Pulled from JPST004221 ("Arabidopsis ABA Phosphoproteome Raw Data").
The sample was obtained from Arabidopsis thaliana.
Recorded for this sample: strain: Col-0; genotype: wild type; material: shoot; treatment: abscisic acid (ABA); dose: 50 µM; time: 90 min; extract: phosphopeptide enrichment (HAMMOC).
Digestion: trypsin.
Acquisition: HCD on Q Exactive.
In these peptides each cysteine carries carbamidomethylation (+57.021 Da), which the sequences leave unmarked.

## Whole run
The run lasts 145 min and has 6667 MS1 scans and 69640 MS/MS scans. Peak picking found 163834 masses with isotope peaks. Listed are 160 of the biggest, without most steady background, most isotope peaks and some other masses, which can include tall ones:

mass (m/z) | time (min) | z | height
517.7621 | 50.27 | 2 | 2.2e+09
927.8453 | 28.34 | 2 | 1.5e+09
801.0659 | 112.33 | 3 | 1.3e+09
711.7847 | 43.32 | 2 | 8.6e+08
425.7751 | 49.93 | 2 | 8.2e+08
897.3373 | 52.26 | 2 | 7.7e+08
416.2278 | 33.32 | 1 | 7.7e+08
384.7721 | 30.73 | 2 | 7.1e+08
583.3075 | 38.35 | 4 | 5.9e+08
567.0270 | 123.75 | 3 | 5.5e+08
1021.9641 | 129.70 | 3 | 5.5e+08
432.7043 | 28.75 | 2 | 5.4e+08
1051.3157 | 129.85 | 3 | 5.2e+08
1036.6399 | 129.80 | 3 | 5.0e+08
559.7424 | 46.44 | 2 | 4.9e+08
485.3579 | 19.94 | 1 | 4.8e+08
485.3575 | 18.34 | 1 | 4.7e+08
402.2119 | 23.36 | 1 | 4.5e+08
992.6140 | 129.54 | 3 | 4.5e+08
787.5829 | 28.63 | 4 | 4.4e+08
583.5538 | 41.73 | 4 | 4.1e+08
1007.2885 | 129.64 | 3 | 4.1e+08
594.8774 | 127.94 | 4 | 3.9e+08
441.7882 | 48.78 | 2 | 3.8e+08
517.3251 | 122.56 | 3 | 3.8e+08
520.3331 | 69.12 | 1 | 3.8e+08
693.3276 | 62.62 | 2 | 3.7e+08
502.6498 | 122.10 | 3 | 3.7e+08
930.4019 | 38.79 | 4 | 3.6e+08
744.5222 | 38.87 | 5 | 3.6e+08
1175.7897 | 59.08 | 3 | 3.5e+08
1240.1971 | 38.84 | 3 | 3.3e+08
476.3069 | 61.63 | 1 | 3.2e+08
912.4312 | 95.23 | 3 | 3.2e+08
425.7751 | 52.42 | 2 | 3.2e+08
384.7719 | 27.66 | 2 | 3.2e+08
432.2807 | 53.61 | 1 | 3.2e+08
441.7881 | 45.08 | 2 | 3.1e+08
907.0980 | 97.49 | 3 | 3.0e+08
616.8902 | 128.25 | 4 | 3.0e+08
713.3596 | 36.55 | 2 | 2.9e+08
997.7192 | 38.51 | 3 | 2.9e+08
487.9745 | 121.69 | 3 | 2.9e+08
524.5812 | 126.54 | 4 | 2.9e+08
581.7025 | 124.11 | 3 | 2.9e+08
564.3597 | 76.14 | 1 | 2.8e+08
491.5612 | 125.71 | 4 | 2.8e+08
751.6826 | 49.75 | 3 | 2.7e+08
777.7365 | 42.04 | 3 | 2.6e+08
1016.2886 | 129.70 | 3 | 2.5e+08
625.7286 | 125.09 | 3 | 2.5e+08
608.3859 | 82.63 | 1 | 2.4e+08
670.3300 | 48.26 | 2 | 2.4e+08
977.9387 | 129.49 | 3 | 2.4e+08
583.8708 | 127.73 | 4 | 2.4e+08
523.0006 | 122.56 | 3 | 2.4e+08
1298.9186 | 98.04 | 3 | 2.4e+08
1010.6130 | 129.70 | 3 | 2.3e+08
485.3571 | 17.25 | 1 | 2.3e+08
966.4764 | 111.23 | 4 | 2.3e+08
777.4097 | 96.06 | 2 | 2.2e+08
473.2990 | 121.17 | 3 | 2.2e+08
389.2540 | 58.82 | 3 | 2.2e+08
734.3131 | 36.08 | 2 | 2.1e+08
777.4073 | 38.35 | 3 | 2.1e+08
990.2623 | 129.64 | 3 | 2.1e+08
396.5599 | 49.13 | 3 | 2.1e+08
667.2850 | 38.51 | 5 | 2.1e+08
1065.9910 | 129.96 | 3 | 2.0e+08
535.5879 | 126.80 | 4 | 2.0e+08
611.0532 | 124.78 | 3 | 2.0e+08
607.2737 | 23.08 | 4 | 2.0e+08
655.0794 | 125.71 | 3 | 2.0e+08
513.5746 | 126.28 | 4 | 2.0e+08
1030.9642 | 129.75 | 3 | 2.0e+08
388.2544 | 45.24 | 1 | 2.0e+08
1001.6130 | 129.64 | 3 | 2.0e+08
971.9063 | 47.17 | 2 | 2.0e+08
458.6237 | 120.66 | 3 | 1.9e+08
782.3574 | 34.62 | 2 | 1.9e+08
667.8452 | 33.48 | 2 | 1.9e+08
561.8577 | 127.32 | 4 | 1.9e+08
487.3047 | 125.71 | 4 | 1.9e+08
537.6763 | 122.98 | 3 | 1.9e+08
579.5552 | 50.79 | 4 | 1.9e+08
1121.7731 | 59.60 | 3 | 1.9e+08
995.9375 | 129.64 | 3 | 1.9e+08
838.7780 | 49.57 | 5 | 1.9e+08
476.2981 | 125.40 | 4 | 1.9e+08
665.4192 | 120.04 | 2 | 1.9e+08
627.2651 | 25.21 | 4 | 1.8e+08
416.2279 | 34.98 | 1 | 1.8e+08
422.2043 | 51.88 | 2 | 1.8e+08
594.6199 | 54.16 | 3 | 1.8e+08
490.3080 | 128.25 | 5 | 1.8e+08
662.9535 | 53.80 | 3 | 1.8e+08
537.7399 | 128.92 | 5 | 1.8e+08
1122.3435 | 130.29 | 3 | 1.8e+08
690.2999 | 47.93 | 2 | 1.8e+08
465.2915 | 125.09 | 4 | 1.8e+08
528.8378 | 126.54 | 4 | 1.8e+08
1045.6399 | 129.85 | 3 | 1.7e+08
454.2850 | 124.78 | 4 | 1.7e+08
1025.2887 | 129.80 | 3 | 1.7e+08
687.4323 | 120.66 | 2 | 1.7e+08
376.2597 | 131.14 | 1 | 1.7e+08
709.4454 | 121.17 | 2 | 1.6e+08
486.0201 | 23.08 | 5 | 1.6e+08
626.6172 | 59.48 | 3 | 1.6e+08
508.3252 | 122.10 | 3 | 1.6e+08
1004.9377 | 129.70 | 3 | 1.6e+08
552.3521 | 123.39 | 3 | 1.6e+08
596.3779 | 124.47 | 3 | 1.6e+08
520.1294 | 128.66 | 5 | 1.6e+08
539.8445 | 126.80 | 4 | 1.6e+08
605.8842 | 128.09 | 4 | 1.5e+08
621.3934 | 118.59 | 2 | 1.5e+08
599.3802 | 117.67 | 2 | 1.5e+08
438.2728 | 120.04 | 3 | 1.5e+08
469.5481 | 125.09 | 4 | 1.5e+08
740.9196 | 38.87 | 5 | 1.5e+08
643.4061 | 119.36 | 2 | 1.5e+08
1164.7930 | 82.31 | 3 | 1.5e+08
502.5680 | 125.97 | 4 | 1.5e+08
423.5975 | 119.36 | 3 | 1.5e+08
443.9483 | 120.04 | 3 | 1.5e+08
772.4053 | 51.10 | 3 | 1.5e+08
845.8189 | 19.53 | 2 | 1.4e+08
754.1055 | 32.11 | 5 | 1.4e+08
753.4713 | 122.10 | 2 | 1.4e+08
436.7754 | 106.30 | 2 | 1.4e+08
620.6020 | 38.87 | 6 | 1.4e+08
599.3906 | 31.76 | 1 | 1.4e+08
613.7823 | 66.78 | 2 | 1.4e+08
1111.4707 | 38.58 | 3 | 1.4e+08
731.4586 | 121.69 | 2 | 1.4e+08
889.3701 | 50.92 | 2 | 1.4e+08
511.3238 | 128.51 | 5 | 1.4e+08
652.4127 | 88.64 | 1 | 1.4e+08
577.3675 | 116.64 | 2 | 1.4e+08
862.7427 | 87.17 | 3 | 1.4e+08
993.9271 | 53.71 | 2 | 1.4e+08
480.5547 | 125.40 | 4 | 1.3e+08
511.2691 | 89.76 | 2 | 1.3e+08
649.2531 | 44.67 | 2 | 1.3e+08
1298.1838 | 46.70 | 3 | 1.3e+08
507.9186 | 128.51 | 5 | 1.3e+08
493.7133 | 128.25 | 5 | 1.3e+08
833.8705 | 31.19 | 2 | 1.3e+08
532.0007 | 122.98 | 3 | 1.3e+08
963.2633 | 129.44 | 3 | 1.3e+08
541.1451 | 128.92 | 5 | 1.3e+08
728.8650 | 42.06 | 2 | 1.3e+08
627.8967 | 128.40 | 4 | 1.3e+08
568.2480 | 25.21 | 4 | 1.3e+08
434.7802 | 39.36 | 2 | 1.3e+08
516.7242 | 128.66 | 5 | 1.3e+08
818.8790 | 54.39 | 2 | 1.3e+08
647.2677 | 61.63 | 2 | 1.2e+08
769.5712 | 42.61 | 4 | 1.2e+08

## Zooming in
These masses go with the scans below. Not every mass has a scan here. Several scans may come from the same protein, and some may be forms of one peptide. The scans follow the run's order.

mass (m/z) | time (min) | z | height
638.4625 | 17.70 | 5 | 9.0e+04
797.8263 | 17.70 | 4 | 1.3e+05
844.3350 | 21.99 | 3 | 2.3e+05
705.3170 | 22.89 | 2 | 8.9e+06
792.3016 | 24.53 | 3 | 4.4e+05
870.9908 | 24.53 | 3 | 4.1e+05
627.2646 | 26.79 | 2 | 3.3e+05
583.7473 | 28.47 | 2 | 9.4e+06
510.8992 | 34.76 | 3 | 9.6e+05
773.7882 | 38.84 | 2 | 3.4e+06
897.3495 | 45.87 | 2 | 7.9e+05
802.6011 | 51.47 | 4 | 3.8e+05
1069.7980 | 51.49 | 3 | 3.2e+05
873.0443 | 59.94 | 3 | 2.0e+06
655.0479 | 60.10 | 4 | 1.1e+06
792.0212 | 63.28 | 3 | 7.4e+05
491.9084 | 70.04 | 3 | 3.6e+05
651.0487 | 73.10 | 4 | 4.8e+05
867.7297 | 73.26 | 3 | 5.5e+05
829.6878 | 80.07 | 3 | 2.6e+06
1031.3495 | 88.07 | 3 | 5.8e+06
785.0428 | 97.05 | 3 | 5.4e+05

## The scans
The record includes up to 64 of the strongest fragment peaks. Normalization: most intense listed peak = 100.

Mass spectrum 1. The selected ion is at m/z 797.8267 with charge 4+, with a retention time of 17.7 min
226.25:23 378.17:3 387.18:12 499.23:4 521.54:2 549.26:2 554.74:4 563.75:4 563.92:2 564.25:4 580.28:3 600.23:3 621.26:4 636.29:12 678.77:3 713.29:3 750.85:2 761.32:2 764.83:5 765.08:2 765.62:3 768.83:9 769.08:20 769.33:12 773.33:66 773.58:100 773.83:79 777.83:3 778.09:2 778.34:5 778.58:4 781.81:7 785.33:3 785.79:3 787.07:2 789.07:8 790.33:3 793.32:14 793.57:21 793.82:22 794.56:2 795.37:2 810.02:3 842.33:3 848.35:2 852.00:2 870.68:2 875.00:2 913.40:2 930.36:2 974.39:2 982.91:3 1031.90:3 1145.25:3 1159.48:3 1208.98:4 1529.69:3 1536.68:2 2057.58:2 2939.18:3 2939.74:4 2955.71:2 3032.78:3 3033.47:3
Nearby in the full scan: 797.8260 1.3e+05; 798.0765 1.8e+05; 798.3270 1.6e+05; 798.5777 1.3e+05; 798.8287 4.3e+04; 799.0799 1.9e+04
First choice: [Gln->pyro-Glu]-QPNTRPHGSGSTSTHHS[Phospho]DDESHHSGTSER
Est. probability: 85%
Close rivals: other - 15%
Source protein: hypothetical protein (AT9943_LOCUS17185, A0A7G2F8V5)
Ion assignments: 549.26 -> y5 | 636.29 -> y6 | 387.18 -> y7^2 | 499.23 -> y9^2 | 563.75 -> y10^2 | 621.26 -> y11^2 | 678.77 -> y12^2 | 580.28 -> b5 | 974.39 -> b18^2 | 1031.90 -> b19^2 | 378.17 -> y7-H2O^2 | 554.74 -> y10-H2O^2 | 713.29 -> y13-H3PO4^2 | 781.81 -> y14-H3PO4^2 | 982.91 -> b19-H3PO4^2 | 1159.48 -> b22-H3PO4^2 | 773.33 -> precursor-H3PO4^4 | 793.32 -> precursor-H2O^4 | 793.57 -> precursor-NH3^4 | 564.25 -> y10^2+i | 773.58 -> precursor-H3PO4^4+i | 773.83 -> precursor-H3PO4^4+2i | 793.82 -> precursor-NH3^4+i

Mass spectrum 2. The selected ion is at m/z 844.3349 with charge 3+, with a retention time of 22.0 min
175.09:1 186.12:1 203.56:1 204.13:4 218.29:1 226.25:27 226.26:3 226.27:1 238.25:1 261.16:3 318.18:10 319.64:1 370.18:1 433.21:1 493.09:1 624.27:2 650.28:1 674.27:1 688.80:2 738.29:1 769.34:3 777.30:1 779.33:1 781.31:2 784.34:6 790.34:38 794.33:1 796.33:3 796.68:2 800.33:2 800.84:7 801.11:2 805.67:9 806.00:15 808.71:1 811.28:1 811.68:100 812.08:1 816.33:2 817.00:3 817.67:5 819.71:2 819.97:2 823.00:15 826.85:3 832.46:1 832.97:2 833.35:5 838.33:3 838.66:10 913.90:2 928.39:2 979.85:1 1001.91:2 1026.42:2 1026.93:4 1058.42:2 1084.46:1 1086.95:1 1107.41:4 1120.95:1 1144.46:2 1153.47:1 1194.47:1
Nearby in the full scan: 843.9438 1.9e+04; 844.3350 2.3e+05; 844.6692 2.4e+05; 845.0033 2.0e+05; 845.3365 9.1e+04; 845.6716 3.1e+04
First choice: RYESNNS[Phospho]SGNREFESNM[Oxidation]DGGGK
Est. probability: 75%
Close rivals: RYES[Phospho]NNSSGNREFESNM[Oxidation]DGGGK - 10%; other - 15%
Positional isomers that this scan does not fully resolve.
Source protein: SAM domain-containing protein (AXX17_At3g42950, A0A178VKI3)
Ion assignments (best match): 204.13 -> y2 | 261.16 -> y3 | 318.18 -> y4 | 433.21 -> y5 | 781.31 -> y8 | 800.84 -> y15^2 | 1107.41 -> b18^2 | 186.12 -> y2-H2O | 833.35 -> b7-H3PO4 | 624.27 -> b11-H3PO4^2 | 688.80 -> b12-H3PO4^2 | 826.85 -> b14-H3PO4^2 | 1058.42 -> b18-H3PO4^2 | 811.68 -> precursor-H3PO4^3 | 823.00 -> precursor-CH4SO^3 | 838.33 -> precursor-H2O^3 | 838.66 -> precursor-NH3^3

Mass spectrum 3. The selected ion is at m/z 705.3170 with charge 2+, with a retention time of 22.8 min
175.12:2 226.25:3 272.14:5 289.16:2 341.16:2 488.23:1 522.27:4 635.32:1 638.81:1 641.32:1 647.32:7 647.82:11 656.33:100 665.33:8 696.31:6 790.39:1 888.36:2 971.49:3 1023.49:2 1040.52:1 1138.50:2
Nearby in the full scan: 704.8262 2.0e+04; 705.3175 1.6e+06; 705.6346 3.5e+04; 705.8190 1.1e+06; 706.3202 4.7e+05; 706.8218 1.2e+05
First choice: RDS[Phospho]FSSKPYSR
Est. probability: 98%
Source protein: BSD domain-containing protein (At1g03350, A0A178W020)
Ion assignments: 175.12 -> y1 | 522.27 -> y4 | 971.49 -> y8 | 1138.50 -> y9 | 272.14 -> b2 | 888.36 -> b7 | 1040.52 -> y9-H3PO4 | 341.16 -> b3-H3PO4 | 488.23 -> b4-H3PO4 | 790.39 -> b7-H3PO4 | 656.33 -> precursor-H3PO4^2 | 696.31 -> precursor-H2O^2

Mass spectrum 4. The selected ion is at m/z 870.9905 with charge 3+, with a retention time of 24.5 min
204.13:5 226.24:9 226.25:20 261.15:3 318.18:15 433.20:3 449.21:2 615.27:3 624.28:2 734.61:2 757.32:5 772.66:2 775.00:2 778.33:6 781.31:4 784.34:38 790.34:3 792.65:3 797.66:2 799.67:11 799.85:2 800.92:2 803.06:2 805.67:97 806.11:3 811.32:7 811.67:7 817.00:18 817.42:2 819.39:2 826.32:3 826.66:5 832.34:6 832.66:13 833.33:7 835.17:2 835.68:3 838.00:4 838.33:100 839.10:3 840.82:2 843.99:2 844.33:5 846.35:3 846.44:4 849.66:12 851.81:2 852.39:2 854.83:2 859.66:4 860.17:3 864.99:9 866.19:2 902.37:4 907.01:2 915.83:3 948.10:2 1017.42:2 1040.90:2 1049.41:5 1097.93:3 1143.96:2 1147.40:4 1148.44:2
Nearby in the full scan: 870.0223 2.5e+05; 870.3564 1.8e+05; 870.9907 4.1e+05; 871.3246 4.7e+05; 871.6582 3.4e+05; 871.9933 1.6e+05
First choice: RYES[Phospho]NNSS[Phospho]GNREFESNM[Oxidation]DGGGK
Est. probability: 45%
Close rivals: RYESNNS[Phospho]S[Phospho]GNREFESNM[Oxidation]DGGGK - 20%; RYES[Phospho]NNS[Phospho]SGNREFESNM[Oxidation]DGGGK - 10%; RYES[Phospho]NNSSGNREFES[Phospho]NM[Oxidation]DGGGK - 5%; other - 20%
Positional isomers that this scan does not fully resolve.
Source protein: SAM domain-containing protein (AXX17_At3g42950, A0A178VKI3)
Ion assignments (best match): 204.13 -> y2 | 261.15 -> y3 | 318.18 -> y4 | 433.20 -> y5 | 781.31 -> y8 | 757.32 -> y14^2 | 840.82 -> y15^2 | 449.21 -> b3 | 915.83 -> b14^2 | 1147.40 -> b18^2 | 1040.90 -> b17-H3PO4^2 | 838.33 -> precursor-H3PO4^3 | 849.66 -> precursor-CH4SO^3 | 864.99 -> precursor-H2O^3

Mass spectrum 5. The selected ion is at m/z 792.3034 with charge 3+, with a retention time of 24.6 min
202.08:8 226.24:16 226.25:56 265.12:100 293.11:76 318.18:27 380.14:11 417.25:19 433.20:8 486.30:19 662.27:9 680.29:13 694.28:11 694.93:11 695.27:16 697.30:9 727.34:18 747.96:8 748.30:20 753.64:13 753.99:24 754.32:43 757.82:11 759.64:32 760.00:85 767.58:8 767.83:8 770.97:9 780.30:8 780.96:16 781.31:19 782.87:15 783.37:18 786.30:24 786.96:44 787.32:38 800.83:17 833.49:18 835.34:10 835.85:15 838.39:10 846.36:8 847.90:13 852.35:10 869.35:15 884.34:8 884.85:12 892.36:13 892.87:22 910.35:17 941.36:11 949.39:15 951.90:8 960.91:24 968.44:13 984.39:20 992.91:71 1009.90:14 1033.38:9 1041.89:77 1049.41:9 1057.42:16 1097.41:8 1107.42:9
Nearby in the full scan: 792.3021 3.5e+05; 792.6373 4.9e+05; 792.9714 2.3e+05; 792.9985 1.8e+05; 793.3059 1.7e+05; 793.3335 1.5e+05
First choice: YESNNS[Phospho]SGNREFESNM[Oxidation]DGGGK
Est. probability: 90%
Close rivals: YESNNSS[Phospho]GNREFESNM[Oxidation]DGGGK - 5%
Positional isomers that this scan does not fully resolve.
Source protein: SAM domain-containing protein (AXX17_At3g42950, A0A178VKI3)
Ion assignments (best match): 318.18 -> y4 | 433.20 -> y5 | 694.28 -> y7 | 781.31 -> y8 | 910.35 -> y9 | 1057.42 -> y10 | 800.83 -> y15^2 | 884.34 -> y16^2 | 941.36 -> y17^2 | 1041.89 -> y19^2 | 694.93 -> y19^3 | 293.11 -> b2 | 380.14 -> b3 | 846.36 -> y9-CH4SO | 835.34 -> y16-H3PO4^2 | 949.39 -> y18-H3PO4^2 | 992.91 -> y19-H3PO4^2 | 1009.90 -> y19-CH4SO^2 | 1033.38 -> y19-NH3^2 | 1097.41 -> y20-H2O^2 | 265.12 -> a2 | 759.64 -> precursor-H3PO4^3 | 770.97 -> precursor-CH4SO^3 | 786.30 -> precursor-H2O^3 | 202.08 -> internal SN | 695.27 -> y19^3+i | 835.85 -> y16-H3PO4^2+i | 884.85 -> y16^2+i

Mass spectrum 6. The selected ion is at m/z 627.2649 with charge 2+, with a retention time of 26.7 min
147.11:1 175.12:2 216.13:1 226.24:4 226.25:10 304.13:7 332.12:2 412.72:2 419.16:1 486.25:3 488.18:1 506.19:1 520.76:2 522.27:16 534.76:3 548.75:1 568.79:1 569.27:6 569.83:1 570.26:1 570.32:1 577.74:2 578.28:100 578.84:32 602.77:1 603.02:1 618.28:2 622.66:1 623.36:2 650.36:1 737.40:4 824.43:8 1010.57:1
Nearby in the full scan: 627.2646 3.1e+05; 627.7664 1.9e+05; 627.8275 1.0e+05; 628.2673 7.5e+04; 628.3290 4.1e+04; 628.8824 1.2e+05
First choice: DS[Phospho]FSSKPYSR
Est. probability: 99%
Source protein: BSD domain-containing protein (At1g03350, A0A178W020)
Ion assignments: 175.12 -> y1 | 522.27 -> y4 | 650.36 -> y5 | 737.40 -> y6 | 824.43 -> y7 | 412.72 -> y7^2 | 486.25 -> y8^2 | 520.76 -> y9-H3PO4^2 | 332.12 -> b3-H3PO4 | 419.16 -> b4-H3PO4 | 506.19 -> b5-H3PO4 | 488.18 -> b8-NH3^2 | 578.28 -> precursor-H3PO4^2 | 216.13 -> internal SK

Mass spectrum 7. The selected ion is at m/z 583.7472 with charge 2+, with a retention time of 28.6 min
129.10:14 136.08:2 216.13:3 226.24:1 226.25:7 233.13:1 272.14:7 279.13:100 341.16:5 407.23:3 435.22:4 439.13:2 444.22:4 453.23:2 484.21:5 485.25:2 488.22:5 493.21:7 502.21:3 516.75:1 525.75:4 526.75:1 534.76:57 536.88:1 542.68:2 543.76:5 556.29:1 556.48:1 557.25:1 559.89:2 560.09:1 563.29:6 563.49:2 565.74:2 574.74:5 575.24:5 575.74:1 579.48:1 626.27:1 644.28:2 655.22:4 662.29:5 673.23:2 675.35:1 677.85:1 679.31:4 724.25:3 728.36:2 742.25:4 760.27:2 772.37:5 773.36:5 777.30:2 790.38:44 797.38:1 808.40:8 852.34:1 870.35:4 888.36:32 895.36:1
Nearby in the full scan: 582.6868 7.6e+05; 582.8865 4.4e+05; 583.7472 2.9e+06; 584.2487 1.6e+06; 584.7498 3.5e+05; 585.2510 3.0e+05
Against scan 3, the neutral mass is about 243.14 Da lighter. The peaks in common include that scan's b2 and b7. Moved by the same mass: that scan's y4 to 279.13 (y2 here), y8 to 728.36 (y6 here), y9 to 895.36 (y7 here).
First choice: RDS[Phospho]FSSKPY
Est. probability: 99%
Source protein: BSD domain-containing protein (At1g03350, A0A178W020)
Ion assignments: 279.13 -> y2 | 407.23 -> y3 | 728.36 -> y6 | 895.36 -> y7 | 272.14 -> b2 | 439.13 -> b3 | 673.23 -> b5 | 760.27 -> b6 | 888.36 -> b7 | 493.21 -> b8^2 | 797.38 -> y7-H3PO4 | 341.16 -> b3-H3PO4 | 488.22 -> b4-H3PO4 | 655.22 -> b5-H2O | 662.29 -> b6-H3PO4 | 742.25 -> b6-H2O | 790.38 -> b7-H3PO4 | 870.35 -> b7-H2O | 444.22 -> b8-H3PO4^2 | 484.21 -> b8-H2O^2 | 534.76 -> precursor-H3PO4^2 | 574.74 -> precursor-H2O^2 | 216.13 -> internal SK | 136.08 -> immonium Y | 575.24 -> precursor-H2O^2+i

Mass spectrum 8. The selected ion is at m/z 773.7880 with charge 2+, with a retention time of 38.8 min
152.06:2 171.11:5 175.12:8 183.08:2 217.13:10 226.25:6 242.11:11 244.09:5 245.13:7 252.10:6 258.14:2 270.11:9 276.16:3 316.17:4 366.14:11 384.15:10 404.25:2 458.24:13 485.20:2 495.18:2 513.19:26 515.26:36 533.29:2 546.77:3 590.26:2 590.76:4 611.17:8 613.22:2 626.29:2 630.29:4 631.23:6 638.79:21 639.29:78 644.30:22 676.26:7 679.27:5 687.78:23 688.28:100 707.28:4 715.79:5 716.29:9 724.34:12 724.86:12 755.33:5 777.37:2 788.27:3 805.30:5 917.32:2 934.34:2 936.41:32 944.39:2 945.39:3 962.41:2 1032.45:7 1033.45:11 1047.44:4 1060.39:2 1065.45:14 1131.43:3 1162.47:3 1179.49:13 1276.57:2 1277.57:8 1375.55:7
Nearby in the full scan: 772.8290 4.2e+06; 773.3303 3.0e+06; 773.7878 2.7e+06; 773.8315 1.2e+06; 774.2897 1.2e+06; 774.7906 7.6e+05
First choice: [Acetyl]-AS[Phospho]SNEYEEGPGER
Est. probability: 65%
Close rivals: [Acetyl]-ASS[Phospho]NEYEEGPGER - 35%
Positional isomers that this scan does not fully resolve.
Source protein: Eukaryotic translation initiation factor 3 subunit L (Q8H152)
Ion assignments (best match): 175.12 -> y1 | 458.24 -> y4 | 515.26 -> y5 | 644.30 -> y6 | 936.41 -> y8 | 1065.45 -> y9 | 1179.49 -> y10 | 611.17 -> b5 | 626.29 -> y6-H2O | 755.33 -> y7-H2O | 1047.44 -> y9-H2O | 1162.47 -> y10-NH3 | 183.08 -> b2-H3PO4 | 270.11 -> b3-H3PO4 | 384.15 -> b4-H3PO4 | 513.19 -> b5-H3PO4 | 676.26 -> b6-H3PO4 | 805.30 -> b7-H3PO4 | 934.34 -> b8-H3PO4

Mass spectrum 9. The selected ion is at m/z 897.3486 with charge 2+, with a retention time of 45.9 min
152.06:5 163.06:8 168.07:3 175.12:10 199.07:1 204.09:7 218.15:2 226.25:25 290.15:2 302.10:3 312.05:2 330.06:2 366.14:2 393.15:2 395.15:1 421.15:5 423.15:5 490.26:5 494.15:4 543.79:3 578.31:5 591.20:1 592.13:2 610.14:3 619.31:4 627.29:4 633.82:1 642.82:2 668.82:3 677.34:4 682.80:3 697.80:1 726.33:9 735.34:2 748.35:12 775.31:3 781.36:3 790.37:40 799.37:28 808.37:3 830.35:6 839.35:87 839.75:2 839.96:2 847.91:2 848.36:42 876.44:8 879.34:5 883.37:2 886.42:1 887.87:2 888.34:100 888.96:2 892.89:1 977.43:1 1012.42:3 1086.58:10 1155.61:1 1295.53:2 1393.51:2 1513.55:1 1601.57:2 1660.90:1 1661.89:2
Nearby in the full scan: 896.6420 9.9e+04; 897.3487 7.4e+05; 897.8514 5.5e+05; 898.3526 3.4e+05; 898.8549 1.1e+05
First choice: EDS[Phospho]ES[Phospho]PIKEESLDR
Est. probability: 99%
Source protein: SAM domain-containing protein (AXX17_At3g42950, A0A178VKI3)
Ion assignments: 175.12 -> y1 | 290.15 -> y2 | 490.26 -> y4 | 619.31 -> y5 | 748.35 -> y6 | 876.44 -> y7 | 1086.58 -> y9 | 543.79 -> y9^2 | 627.29 -> y10^2 | 775.31 -> y12^2 | 1155.61 -> y10-H3PO4 | 578.31 -> y10-H3PO4^2 | 642.82 -> y11-H3PO4^2 | 682.80 -> y11-H2O^2 | 726.33 -> y12-H3PO4^2 | 610.14 -> b5-H3PO4 | 1601.57 -> b13-H2O | 848.36 -> precursor-H3PO4^2 | 888.34 -> precursor-H2O^2

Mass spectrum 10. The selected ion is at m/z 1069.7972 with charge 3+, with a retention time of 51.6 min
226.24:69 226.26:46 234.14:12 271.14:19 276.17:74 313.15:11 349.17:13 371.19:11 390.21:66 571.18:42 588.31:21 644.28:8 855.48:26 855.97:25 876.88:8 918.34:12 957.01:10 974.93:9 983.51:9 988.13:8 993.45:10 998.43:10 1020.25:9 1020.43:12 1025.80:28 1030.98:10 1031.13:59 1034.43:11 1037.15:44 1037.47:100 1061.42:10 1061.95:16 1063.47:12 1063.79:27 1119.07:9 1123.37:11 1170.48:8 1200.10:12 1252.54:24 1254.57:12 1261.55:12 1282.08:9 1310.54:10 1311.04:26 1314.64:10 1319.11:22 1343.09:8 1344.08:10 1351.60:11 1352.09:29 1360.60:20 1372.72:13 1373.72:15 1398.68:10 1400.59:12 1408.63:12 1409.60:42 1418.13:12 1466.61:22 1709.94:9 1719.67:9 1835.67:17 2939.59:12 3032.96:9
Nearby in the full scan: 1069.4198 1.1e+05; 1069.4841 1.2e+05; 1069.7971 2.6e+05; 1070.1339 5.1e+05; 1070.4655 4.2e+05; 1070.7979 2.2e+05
First choice: FKNPTPSETELKPEASQAEGNHDEPSS[Phospho]SN
Est. probability: 40%
Close rivals: FKNPTPSETELKPEASQAEGNHDEPS[Phospho]SSN - 25%; FKNPTPSETELKPEASQAEGNHDEPSSS[Phospho]N - 20%
Positional isomers that this scan does not fully resolve.
Source protein: Probable protein phosphatase 2C 60 (At4g31860, Q9SZ53)
Ion assignments (best match): 571.18 -> y5 | 1123.37 -> y10 | 1835.67 -> y17 | 918.34 -> y17^2 | 1310.54 -> y24^2 | 1409.60 -> y26^2 | 1466.61 -> y27^2 | 276.17 -> b2 | 390.21 -> b3 | 588.31 -> b5 | 1372.72 -> b12 | 1254.57 -> b23^2 | 1319.11 -> b24^2 | 1261.55 -> y24-H3PO4^2 | 1360.60 -> y26-H3PO4^2 | 1400.59 -> y26-H2O^2 | 1037.15 -> precursor-H3PO4^3 | 1063.79 -> precursor-H2O^3 | 313.15 -> internal NPT | 1311.04 -> y24^2+i | 1373.72 -> b12+i

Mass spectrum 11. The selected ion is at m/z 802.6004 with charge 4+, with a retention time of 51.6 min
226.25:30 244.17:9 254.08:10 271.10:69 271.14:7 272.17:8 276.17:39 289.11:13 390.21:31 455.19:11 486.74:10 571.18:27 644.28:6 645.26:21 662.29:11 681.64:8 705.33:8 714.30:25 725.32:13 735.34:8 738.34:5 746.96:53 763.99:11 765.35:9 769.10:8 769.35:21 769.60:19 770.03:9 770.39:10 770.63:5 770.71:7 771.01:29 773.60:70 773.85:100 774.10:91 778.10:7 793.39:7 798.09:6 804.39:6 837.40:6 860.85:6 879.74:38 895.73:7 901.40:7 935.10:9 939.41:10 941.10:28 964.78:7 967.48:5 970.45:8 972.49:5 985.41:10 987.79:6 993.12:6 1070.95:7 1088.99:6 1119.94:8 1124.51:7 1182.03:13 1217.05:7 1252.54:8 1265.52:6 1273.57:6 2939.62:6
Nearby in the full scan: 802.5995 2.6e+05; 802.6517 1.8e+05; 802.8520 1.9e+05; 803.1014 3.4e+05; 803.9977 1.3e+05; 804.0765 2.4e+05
First choice: FKNPTPSETELKPEASQAEGNHDEPSS[Phospho]SN
Est. probability: 30%
Close rivals: FKNPTPSETELKPEASQAEGNHDEPSSS[Phospho]N - 25%; FKNPTPSETELKPEASQAEGNHDEPS[Phospho]SSN - 5%; other - 40%
Positional isomers that this scan does not fully resolve.
Source protein: Probable protein phosphatase 2C 60 (At4g31860, Q9SZ53), if the peptide is right
Ion assignments (best match): 571.18 -> y5 | 276.17 -> b2 | 390.21 -> b3 | 879.74 -> b24^3 | 941.10 -> b26^3 | 289.11 -> y3-H3PO4 | 778.10 -> precursor-H3PO4^4 | 798.09 -> precursor-H2O^4

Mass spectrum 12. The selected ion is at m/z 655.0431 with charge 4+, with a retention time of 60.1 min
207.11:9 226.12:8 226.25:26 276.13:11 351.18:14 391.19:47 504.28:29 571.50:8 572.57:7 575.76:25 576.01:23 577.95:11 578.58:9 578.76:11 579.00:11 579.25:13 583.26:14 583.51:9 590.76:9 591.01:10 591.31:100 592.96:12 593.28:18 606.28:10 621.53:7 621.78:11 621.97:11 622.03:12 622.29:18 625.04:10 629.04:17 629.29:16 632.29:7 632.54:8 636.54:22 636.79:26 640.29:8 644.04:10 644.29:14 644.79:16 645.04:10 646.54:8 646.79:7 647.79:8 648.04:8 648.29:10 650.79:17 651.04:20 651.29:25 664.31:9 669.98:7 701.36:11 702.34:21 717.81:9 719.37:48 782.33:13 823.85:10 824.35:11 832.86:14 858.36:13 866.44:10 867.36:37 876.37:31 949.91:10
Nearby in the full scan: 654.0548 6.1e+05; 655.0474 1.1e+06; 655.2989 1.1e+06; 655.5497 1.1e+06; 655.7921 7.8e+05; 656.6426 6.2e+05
First choice: DKNVYEIHQM[Oxidation]CETSFQSISER
Est. probability: 90%
Source protein: Eukaryotic translation initiation factor 3 subunit L (Q8H152)
Ion assignments: 391.19 -> y3 | 504.28 -> y4 | 591.31 -> y5 | 719.37 -> y6 | 866.44 -> y7 | 717.81 -> b11^2 | 782.33 -> b12^2 | 832.86 -> b13^2 | 876.37 -> b14^2 | 949.91 -> b15^2 | 701.36 -> y6-H2O | 702.34 -> y6-NH3 | 351.18 -> y6-H2O^2 | 226.12 -> b2-H2O | 629.29 -> b10-NH3^2 | 823.85 -> b13-H2O^2 | 824.35 -> b13-NH3^2 | 867.36 -> b14-H2O^2 | 650.79 -> precursor-NH3^4 | 276.13 -> internal FQ | 651.04 -> precursor-NH3^4+i | 651.29 -> precursor-NH3^4+2i

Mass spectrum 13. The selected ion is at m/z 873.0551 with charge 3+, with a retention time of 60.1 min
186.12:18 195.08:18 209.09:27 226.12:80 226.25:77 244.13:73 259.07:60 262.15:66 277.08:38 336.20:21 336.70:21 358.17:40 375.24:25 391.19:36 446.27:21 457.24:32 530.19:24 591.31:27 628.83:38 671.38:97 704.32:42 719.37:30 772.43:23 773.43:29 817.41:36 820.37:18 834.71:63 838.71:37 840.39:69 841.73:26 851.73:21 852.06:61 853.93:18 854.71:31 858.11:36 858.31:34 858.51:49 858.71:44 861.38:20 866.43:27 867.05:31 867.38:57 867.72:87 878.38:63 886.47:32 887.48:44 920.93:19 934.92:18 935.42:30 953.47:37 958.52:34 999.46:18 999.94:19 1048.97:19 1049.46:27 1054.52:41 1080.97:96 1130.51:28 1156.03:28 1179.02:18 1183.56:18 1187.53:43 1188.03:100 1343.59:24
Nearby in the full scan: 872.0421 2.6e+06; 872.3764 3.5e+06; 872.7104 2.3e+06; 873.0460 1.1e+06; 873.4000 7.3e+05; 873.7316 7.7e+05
The same neutral mass as scan 12, at another charge and at about the same time. Recurring here: that scan's y3, y5, y6 and y7.
First choice: DKNVYEIHQM[Oxidation]CETSFQSISER
Est. probability: 90%
Source protein: Eukaryotic translation initiation factor 3 subunit L (Q8H152)
Ion assignments: 391.19 -> y3 | 591.31 -> y5 | 719.37 -> y6 | 866.43 -> y7 | 953.47 -> y8 | 1054.52 -> y9 | 1183.56 -> y10 | 1343.59 -> y11 | 878.38 -> y14^2 | 934.92 -> y15^2 | 1080.97 -> y17^2 | 1130.51 -> y18^2 | 1187.53 -> y19^2 | 244.13 -> b2 | 358.17 -> b3 | 457.24 -> b4 | 1048.97 -> y17-CH4SO^2 | 1179.02 -> y19-NH3^2 | 226.12 -> b2-H2O | 851.73 -> precursor-CH4SO^3 | 867.05 -> precursor-H2O^3 | 867.38 -> precursor-NH3^3 | 852.06 -> precursor-CH4SO^3+i | 935.42 -> y15^2+i | 1049.46 -> y17-CH4SO^2+i | 1188.03 -> y19^2+i

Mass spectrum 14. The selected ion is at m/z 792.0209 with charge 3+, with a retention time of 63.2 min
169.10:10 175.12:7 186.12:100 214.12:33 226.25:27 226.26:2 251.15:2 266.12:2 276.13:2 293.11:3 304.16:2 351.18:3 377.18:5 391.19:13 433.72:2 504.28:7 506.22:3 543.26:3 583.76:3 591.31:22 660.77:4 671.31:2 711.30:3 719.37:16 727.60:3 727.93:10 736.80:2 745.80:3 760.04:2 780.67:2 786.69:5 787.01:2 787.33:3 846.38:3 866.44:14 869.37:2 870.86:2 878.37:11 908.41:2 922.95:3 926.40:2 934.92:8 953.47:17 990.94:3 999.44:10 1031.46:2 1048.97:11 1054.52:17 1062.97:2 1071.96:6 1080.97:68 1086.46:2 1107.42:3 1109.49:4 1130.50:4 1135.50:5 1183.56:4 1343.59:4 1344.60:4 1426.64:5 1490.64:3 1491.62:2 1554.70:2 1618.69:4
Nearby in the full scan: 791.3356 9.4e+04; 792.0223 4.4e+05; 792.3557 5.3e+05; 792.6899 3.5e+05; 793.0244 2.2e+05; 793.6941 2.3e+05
Relative to scan 12, the neutral mass is about 243.10 Da lighter. Recurring here: that scan's y3, y4, y5, y6 and y7. Moved by the same mass, divided by the ion's charge: that scan's b12^2 to 660.77 (b10^2 here), b13^2 to 711.30 (b11^2 here).
First choice: NVYEIHQM[Oxidation]CETSFQSISER
Est. probability: 99%
Source protein: Eukaryotic translation initiation factor 3 subunit L (Q8H152)
Ion assignments: 175.12 -> y1 | 304.16 -> y2 | 391.19 -> y3 | 504.28 -> y4 | 591.31 -> y5 | 719.37 -> y6 | 866.44 -> y7 | 433.72 -> y7^2 | 953.47 -> y8 | 1054.52 -> y9 | 1183.56 -> y10 | 1343.59 -> y11 | 1618.69 -> y13 | 878.37 -> y14^2 | 934.92 -> y15^2 | 999.44 -> y16^2 | 1080.97 -> y17^2 | 1130.50 -> y18^2 | 214.12 -> b2 | 377.18 -> b3 | 506.22 -> b4 | 1031.46 -> b8 | 660.77 -> b10^2 | 711.30 -> b11^2 | 351.18 -> y6-H2O^2 | 1426.64 -> y12-CH4SO | 736.80 -> y12-H2O^2 | 869.37 -> y14-H2O^2 | 926.40 -> y15-NH3^2 | 1048.97 -> y17-CH4SO^2 | 1071.96 -> y17-H2O^2 | 186.12 -> a2 | 251.15 -> internal IH | 266.12 -> internal HQ | 276.13 -> internal FQ | 293.11 -> internal YE | 543.26 -> internal YEIH | 1344.60 -> y11+i

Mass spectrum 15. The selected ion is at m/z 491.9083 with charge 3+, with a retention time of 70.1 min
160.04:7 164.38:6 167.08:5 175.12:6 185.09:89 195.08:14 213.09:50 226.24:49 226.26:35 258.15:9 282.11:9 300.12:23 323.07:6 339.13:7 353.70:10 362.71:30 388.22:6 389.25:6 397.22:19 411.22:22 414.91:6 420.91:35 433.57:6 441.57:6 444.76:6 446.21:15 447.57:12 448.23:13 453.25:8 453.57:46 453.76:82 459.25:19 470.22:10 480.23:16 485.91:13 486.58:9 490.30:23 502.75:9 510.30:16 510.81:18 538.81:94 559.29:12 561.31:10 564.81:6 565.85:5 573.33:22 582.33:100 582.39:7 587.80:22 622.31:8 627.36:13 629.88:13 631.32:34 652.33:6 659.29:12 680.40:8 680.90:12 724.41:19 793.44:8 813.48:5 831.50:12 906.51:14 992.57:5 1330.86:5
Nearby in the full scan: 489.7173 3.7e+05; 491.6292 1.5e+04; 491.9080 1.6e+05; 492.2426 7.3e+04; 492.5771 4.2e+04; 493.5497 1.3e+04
First choice: DPSGLLS[Phospho]PHTITR
Est. probability: 99%
Source protein: Probable cinnamyl alcohol dehydrogenase 1 (CAD1, Q9CAI3)
Ion assignments: 175.12 -> y1 | 389.25 -> y3 | 490.30 -> y4 | 627.36 -> y5 | 724.41 -> y6 | 362.71 -> y6^2 | 446.21 -> y7^2 | 502.75 -> y8^2 | 559.29 -> y9^2 | 587.80 -> y10^2 | 631.32 -> y11^2 | 453.57 -> y12^3 | 213.09 -> b2 | 300.12 -> b3 | 470.22 -> b5 | 353.70 -> y6-H2O^2 | 793.44 -> y7-H3PO4 | 397.22 -> y7-H3PO4^2 | 906.51 -> y8-H3PO4 | 453.76 -> y8-H3PO4^2 | 510.30 -> y9-H3PO4^2 | 538.81 -> y10-H3PO4^2 | 582.33 -> y11-H3PO4^2 | 622.31 -> y11-H2O^2 | 195.08 -> b2-H2O | 282.11 -> b3-H2O | 339.13 -> b4-H2O | 652.33 -> b7-H3PO4 | 185.09 -> a2 | 459.25 -> precursor-H3PO4^3 | 485.91 -> precursor-H2O^3 | 258.15 -> internal SGL | 453.25 -> internal HTIT | 510.81 -> y9-H3PO4^2+i

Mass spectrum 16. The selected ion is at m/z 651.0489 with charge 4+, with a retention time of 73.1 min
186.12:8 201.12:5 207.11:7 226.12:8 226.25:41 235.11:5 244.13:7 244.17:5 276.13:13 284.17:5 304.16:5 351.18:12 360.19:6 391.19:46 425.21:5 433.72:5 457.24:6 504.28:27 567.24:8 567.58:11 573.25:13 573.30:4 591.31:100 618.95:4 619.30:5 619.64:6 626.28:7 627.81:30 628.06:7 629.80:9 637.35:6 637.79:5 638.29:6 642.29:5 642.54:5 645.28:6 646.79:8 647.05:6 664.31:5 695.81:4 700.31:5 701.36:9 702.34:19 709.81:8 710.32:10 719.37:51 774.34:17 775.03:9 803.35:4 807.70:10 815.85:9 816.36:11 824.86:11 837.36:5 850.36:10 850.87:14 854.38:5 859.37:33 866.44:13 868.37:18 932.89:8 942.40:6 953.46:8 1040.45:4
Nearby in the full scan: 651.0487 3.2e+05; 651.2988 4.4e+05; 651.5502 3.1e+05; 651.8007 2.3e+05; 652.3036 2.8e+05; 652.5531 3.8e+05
Against scan 12, this peptide measures about 15.98 Da lighter. Recurring here: that scan's y3, y4, y5, y6 and y7. Moved by the same mass, divided by the ion's charge: scan 12's b11^2 to 709.81, b12^2 to 774.34, b13^2 to 824.86, b14^2 to 868.37.
First choice: DKNVYEIHQMCETSFQSISER
Est. probability: 99%
Source protein: Eukaryotic translation initiation factor 3 subunit L (Q8H152)
Ion assignments: 304.16 -> y2 | 391.19 -> y3 | 504.28 -> y4 | 591.31 -> y5 | 719.37 -> y6 | 360.19 -> y6^2 | 866.44 -> y7 | 433.72 -> y7^2 | 953.46 -> y8 | 244.13 -> b2 | 457.24 -> b4 | 629.80 -> b10^2 | 709.81 -> b11^2 | 774.34 -> b12^2 | 824.86 -> b13^2 | 868.37 -> b14^2 | 573.30 -> y5-H2O | 701.36 -> y6-H2O | 702.34 -> y6-NH3 | 351.18 -> y6-H2O^2 | 425.21 -> y7-NH3^2 | 226.12 -> b2-H2O | 815.85 -> b13-H2O^2 | 859.37 -> b14-H2O^2 | 932.89 -> b15-H2O^2 | 1040.45 -> b17-H2O^2 | 646.79 -> precursor-NH3^4 | 201.12 -> internal SI | 207.11 -> internal SF-CO | 235.11 -> internal SF | 276.13 -> internal FQ | 647.05 -> precursor-NH3^4+i | 710.32 -> b11^2+i | 816.36 -> b13-H2O^2+i

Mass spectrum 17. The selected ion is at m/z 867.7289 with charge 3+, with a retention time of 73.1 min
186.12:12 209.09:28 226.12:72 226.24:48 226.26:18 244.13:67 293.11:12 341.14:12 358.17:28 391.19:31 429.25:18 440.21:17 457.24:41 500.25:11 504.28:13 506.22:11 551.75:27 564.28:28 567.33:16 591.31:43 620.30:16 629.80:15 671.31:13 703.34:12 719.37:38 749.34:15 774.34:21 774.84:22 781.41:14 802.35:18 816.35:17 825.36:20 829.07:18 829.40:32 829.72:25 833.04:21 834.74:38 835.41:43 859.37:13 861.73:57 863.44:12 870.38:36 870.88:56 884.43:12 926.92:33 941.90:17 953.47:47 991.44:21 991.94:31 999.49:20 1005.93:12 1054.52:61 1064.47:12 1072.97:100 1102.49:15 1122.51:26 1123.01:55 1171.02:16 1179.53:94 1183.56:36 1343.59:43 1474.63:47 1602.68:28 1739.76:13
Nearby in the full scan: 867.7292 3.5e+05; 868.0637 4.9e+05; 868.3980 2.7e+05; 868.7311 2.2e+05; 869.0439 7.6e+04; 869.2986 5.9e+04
The same neutral mass as scan 16, at another charge and at about the same time. Recurring here: scan 16's b4, b10^2, b12^2, y3, y4, y5, y6 and y8.
First choice: DKNVYEIHQMCETSFQSISER
Est. probability: 99%
Source protein: Eukaryotic translation initiation factor 3 subunit L (Q8H152)
Ion assignments: 391.19 -> y3 | 504.28 -> y4 | 591.31 -> y5 | 719.37 -> y6 | 953.47 -> y8 | 1054.52 -> y9 | 1183.56 -> y10 | 1343.59 -> y11 | 1474.63 -> y12 | 1602.68 -> y13 | 1739.76 -> y14 | 870.38 -> y14^2 | 926.92 -> y15^2 | 991.44 -> y16^2 | 1072.97 -> y17^2 | 1122.51 -> y18^2 | 1179.53 -> y19^2 | 244.13 -> b2 | 358.17 -> b3 | 457.24 -> b4 | 620.30 -> b5 | 749.34 -> b6 | 999.49 -> b8 | 500.25 -> b8^2 | 564.28 -> b9^2 | 629.80 -> b10^2 | 774.34 -> b12^2 | 941.90 -> b15^2 | 1005.93 -> b16^2 | 1064.47 -> y17-NH3^2 | 1171.02 -> y19-NH3^2 | 226.12 -> b2-H2O | 341.14 -> b3-NH3 | 440.21 -> b4-NH3 | 816.35 -> b13-NH3^2 | 859.37 -> b14-H2O^2 | 429.25 -> a4 | 861.73 -> precursor-H2O^3 | 293.11 -> internal YE | 506.22 -> internal NVYE | 774.84 -> b12^2+i | 870.88 -> y14^2+i | 991.94 -> y16^2+i | 1123.01 -> y18^2+i

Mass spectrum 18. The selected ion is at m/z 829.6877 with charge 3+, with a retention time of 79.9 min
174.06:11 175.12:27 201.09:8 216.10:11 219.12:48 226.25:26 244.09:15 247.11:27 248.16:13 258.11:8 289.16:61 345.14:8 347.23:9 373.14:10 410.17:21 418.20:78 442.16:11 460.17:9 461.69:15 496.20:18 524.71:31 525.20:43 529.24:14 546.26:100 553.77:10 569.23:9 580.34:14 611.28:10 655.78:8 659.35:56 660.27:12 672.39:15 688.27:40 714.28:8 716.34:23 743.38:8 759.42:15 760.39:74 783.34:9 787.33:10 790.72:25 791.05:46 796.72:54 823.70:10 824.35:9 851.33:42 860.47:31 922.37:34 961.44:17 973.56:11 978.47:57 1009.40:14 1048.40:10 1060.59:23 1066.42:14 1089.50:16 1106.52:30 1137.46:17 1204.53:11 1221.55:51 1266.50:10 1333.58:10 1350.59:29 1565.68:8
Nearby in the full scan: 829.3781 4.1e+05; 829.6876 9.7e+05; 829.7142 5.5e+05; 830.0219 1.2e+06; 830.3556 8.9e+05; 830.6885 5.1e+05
First choice: no confident match

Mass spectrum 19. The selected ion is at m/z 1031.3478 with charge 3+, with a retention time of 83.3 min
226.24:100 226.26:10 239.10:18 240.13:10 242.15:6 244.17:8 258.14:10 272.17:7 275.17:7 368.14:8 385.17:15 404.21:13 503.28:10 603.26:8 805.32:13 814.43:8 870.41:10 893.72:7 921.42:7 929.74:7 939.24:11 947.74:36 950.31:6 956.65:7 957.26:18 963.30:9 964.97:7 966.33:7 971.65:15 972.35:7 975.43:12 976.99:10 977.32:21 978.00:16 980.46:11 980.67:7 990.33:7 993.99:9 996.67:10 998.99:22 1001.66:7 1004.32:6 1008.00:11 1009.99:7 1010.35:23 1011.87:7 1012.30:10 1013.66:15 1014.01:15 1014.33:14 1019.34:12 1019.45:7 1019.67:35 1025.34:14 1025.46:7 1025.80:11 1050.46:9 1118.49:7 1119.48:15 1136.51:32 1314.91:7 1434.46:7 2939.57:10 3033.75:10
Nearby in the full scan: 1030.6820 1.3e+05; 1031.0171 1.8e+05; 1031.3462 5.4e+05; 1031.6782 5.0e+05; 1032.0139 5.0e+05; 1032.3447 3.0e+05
First choice: unknown

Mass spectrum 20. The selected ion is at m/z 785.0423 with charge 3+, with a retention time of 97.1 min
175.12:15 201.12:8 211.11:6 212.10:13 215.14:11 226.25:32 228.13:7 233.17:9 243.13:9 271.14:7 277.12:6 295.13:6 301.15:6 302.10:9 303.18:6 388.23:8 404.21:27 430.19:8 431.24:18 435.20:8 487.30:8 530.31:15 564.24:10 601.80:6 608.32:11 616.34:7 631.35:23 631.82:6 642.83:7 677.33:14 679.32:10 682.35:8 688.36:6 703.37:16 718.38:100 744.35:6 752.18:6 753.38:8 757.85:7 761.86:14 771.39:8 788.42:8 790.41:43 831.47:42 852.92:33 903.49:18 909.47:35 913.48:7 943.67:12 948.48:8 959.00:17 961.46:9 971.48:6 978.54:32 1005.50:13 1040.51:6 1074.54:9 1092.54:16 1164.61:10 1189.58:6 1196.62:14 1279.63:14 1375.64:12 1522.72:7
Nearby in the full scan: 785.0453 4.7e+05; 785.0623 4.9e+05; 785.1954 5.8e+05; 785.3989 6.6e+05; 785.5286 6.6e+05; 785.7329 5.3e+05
First choice: ASAAESNLNLS[Phospho]PSQLSSEVVNR
Est. probability: 95%
Source protein: Uncharacterized protein (C24_LOCUS6189, A0A5S9WTS7)
Ion assignments: 175.12 -> y1 | 388.23 -> y3 | 487.30 -> y4 | 616.34 -> y5 | 703.37 -> y6 | 790.41 -> y7 | 903.49 -> y8 | 608.32 -> y11^2 | 301.15 -> b4 | 430.19 -> b5 | 744.35 -> b8 | 971.48 -> b10 | 642.83 -> y12-H3PO4^2 | 852.92 -> y15-H2O^2 | 913.48 -> y17-H3PO4^2 | 1092.54 -> y21-H3PO4^2 | 212.10 -> b3-H2O | 1040.51 -> b11-H3PO4
Probably co-isolated: LKEGNPAGCHVVIVDDLVQSGGTLIECQK [z=4] - 435.20 -> y3 | 564.24 -> y4 | 677.33 -> y5 | 948.48 -> y8 | 1005.50 -> y9

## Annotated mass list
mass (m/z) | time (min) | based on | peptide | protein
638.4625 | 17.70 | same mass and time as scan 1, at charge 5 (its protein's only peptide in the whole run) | [Gln->pyro-Glu]-QPNTRPHGSGSTSTHHS[Phospho]DDESHHSGTSER | hypothetical protein (A0A7G2F8V5) (rests on one peptide)
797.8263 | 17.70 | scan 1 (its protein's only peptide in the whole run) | [Gln->pyro-Glu]-QPNTRPHGSGSTSTHHS[Phospho]DDESHHSGTSER | hypothetical protein (A0A7G2F8V5) (rests on one peptide)
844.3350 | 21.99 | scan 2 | RYESNNS[Phospho]SGNREFESNM[Oxidation]DGGGK (site uncertain) | SAM domain-containing protein (A0A178VKI3)
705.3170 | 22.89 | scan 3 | RDS[Phospho]FSSKPYSR | BSD domain-containing protein (A0A178W020)
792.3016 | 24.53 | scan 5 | YESNNS[Phospho]SGNREFESNM[Oxidation]DGGGK (site uncertain) | SAM domain-containing protein (A0A178VKI3)
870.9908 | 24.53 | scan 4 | RYES[Phospho]NNSS[Phospho]GNREFESNM[Oxidation]DGGGK (site uncertain) | SAM domain-containing protein (A0A178VKI3)
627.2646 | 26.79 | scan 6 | DS[Phospho]FSSKPYSR | BSD domain-containing protein (A0A178W020)
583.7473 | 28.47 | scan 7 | RDS[Phospho]FSSKPY | BSD domain-containing protein (A0A178W020)
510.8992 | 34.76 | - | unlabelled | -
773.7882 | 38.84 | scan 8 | [Acetyl]-AS[Phospho]SNEYEEGPGER (site uncertain) | Eukaryotic translation initiation factor 3 subunit L (Q8H152)
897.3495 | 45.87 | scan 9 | EDS[Phospho]ES[Phospho]PIKEESLDR | SAM domain-containing protein (A0A178VKI3)
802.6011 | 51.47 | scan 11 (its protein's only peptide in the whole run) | FKNPTPSETELKPEASQAEGNHDEPSS[Phospho]SN (only a guess) | At4g31860, if the peptide is right (rests on one peptide)
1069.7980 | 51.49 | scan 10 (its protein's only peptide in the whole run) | FKNPTPSETELKPEASQAEGNHDEPSS[Phospho]SN (site uncertain) | At4g31860 (rests on one peptide)
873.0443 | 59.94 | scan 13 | DKNVYEIHQM[Oxidation]CETSFQSISER | Eukaryotic translation initiation factor 3 subunit L (Q8H152)
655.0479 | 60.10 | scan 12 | DKNVYEIHQM[Oxidation]CETSFQSISER | Eukaryotic translation initiation factor 3 subunit L (Q8H152)
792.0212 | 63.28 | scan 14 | NVYEIHQM[Oxidation]CETSFQSISER | Eukaryotic translation initiation factor 3 subunit L (Q8H152)
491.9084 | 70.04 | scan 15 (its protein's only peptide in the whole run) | DPSGLLS[Phospho]PHTITR | CAD1 (rests on one peptide)
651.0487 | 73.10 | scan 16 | DKNVYEIHQMCETSFQSISER | Eukaryotic translation initiation factor 3 subunit L (Q8H152)
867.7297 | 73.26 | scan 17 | DKNVYEIHQMCETSFQSISER | Eukaryotic translation initiation factor 3 subunit L (Q8H152)
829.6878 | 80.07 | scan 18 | unlabelled | -
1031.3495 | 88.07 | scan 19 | unlabelled | -
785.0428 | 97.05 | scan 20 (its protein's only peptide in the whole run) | ASAAESNLNLS[Phospho]PSQLSSEVVNR | Uncharacterized protein (A0A5S9WTS7) (rests on one peptide)

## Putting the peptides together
- Scans 2, 4, 5 and 9: 3 peptides of SAM domain-containing protein (AXX17_At3g42950, A0A178VKI3). These scans cover residues 172-185 and 195-216 of its 279 residues.
- Scans 3, 6 and 7: 3 peptides of BSD domain-containing protein (At1g03350, A0A178W020). These scans cover residues 141-151 of its 470 residues.
- Scans 8, 12, 13, 14, 16 and 17: 3 peptides of Eukaryotic translation initiation factor 3 subunit L (Q8H152). These scans cover residues 2-14 and 40-60 of its 514 residues.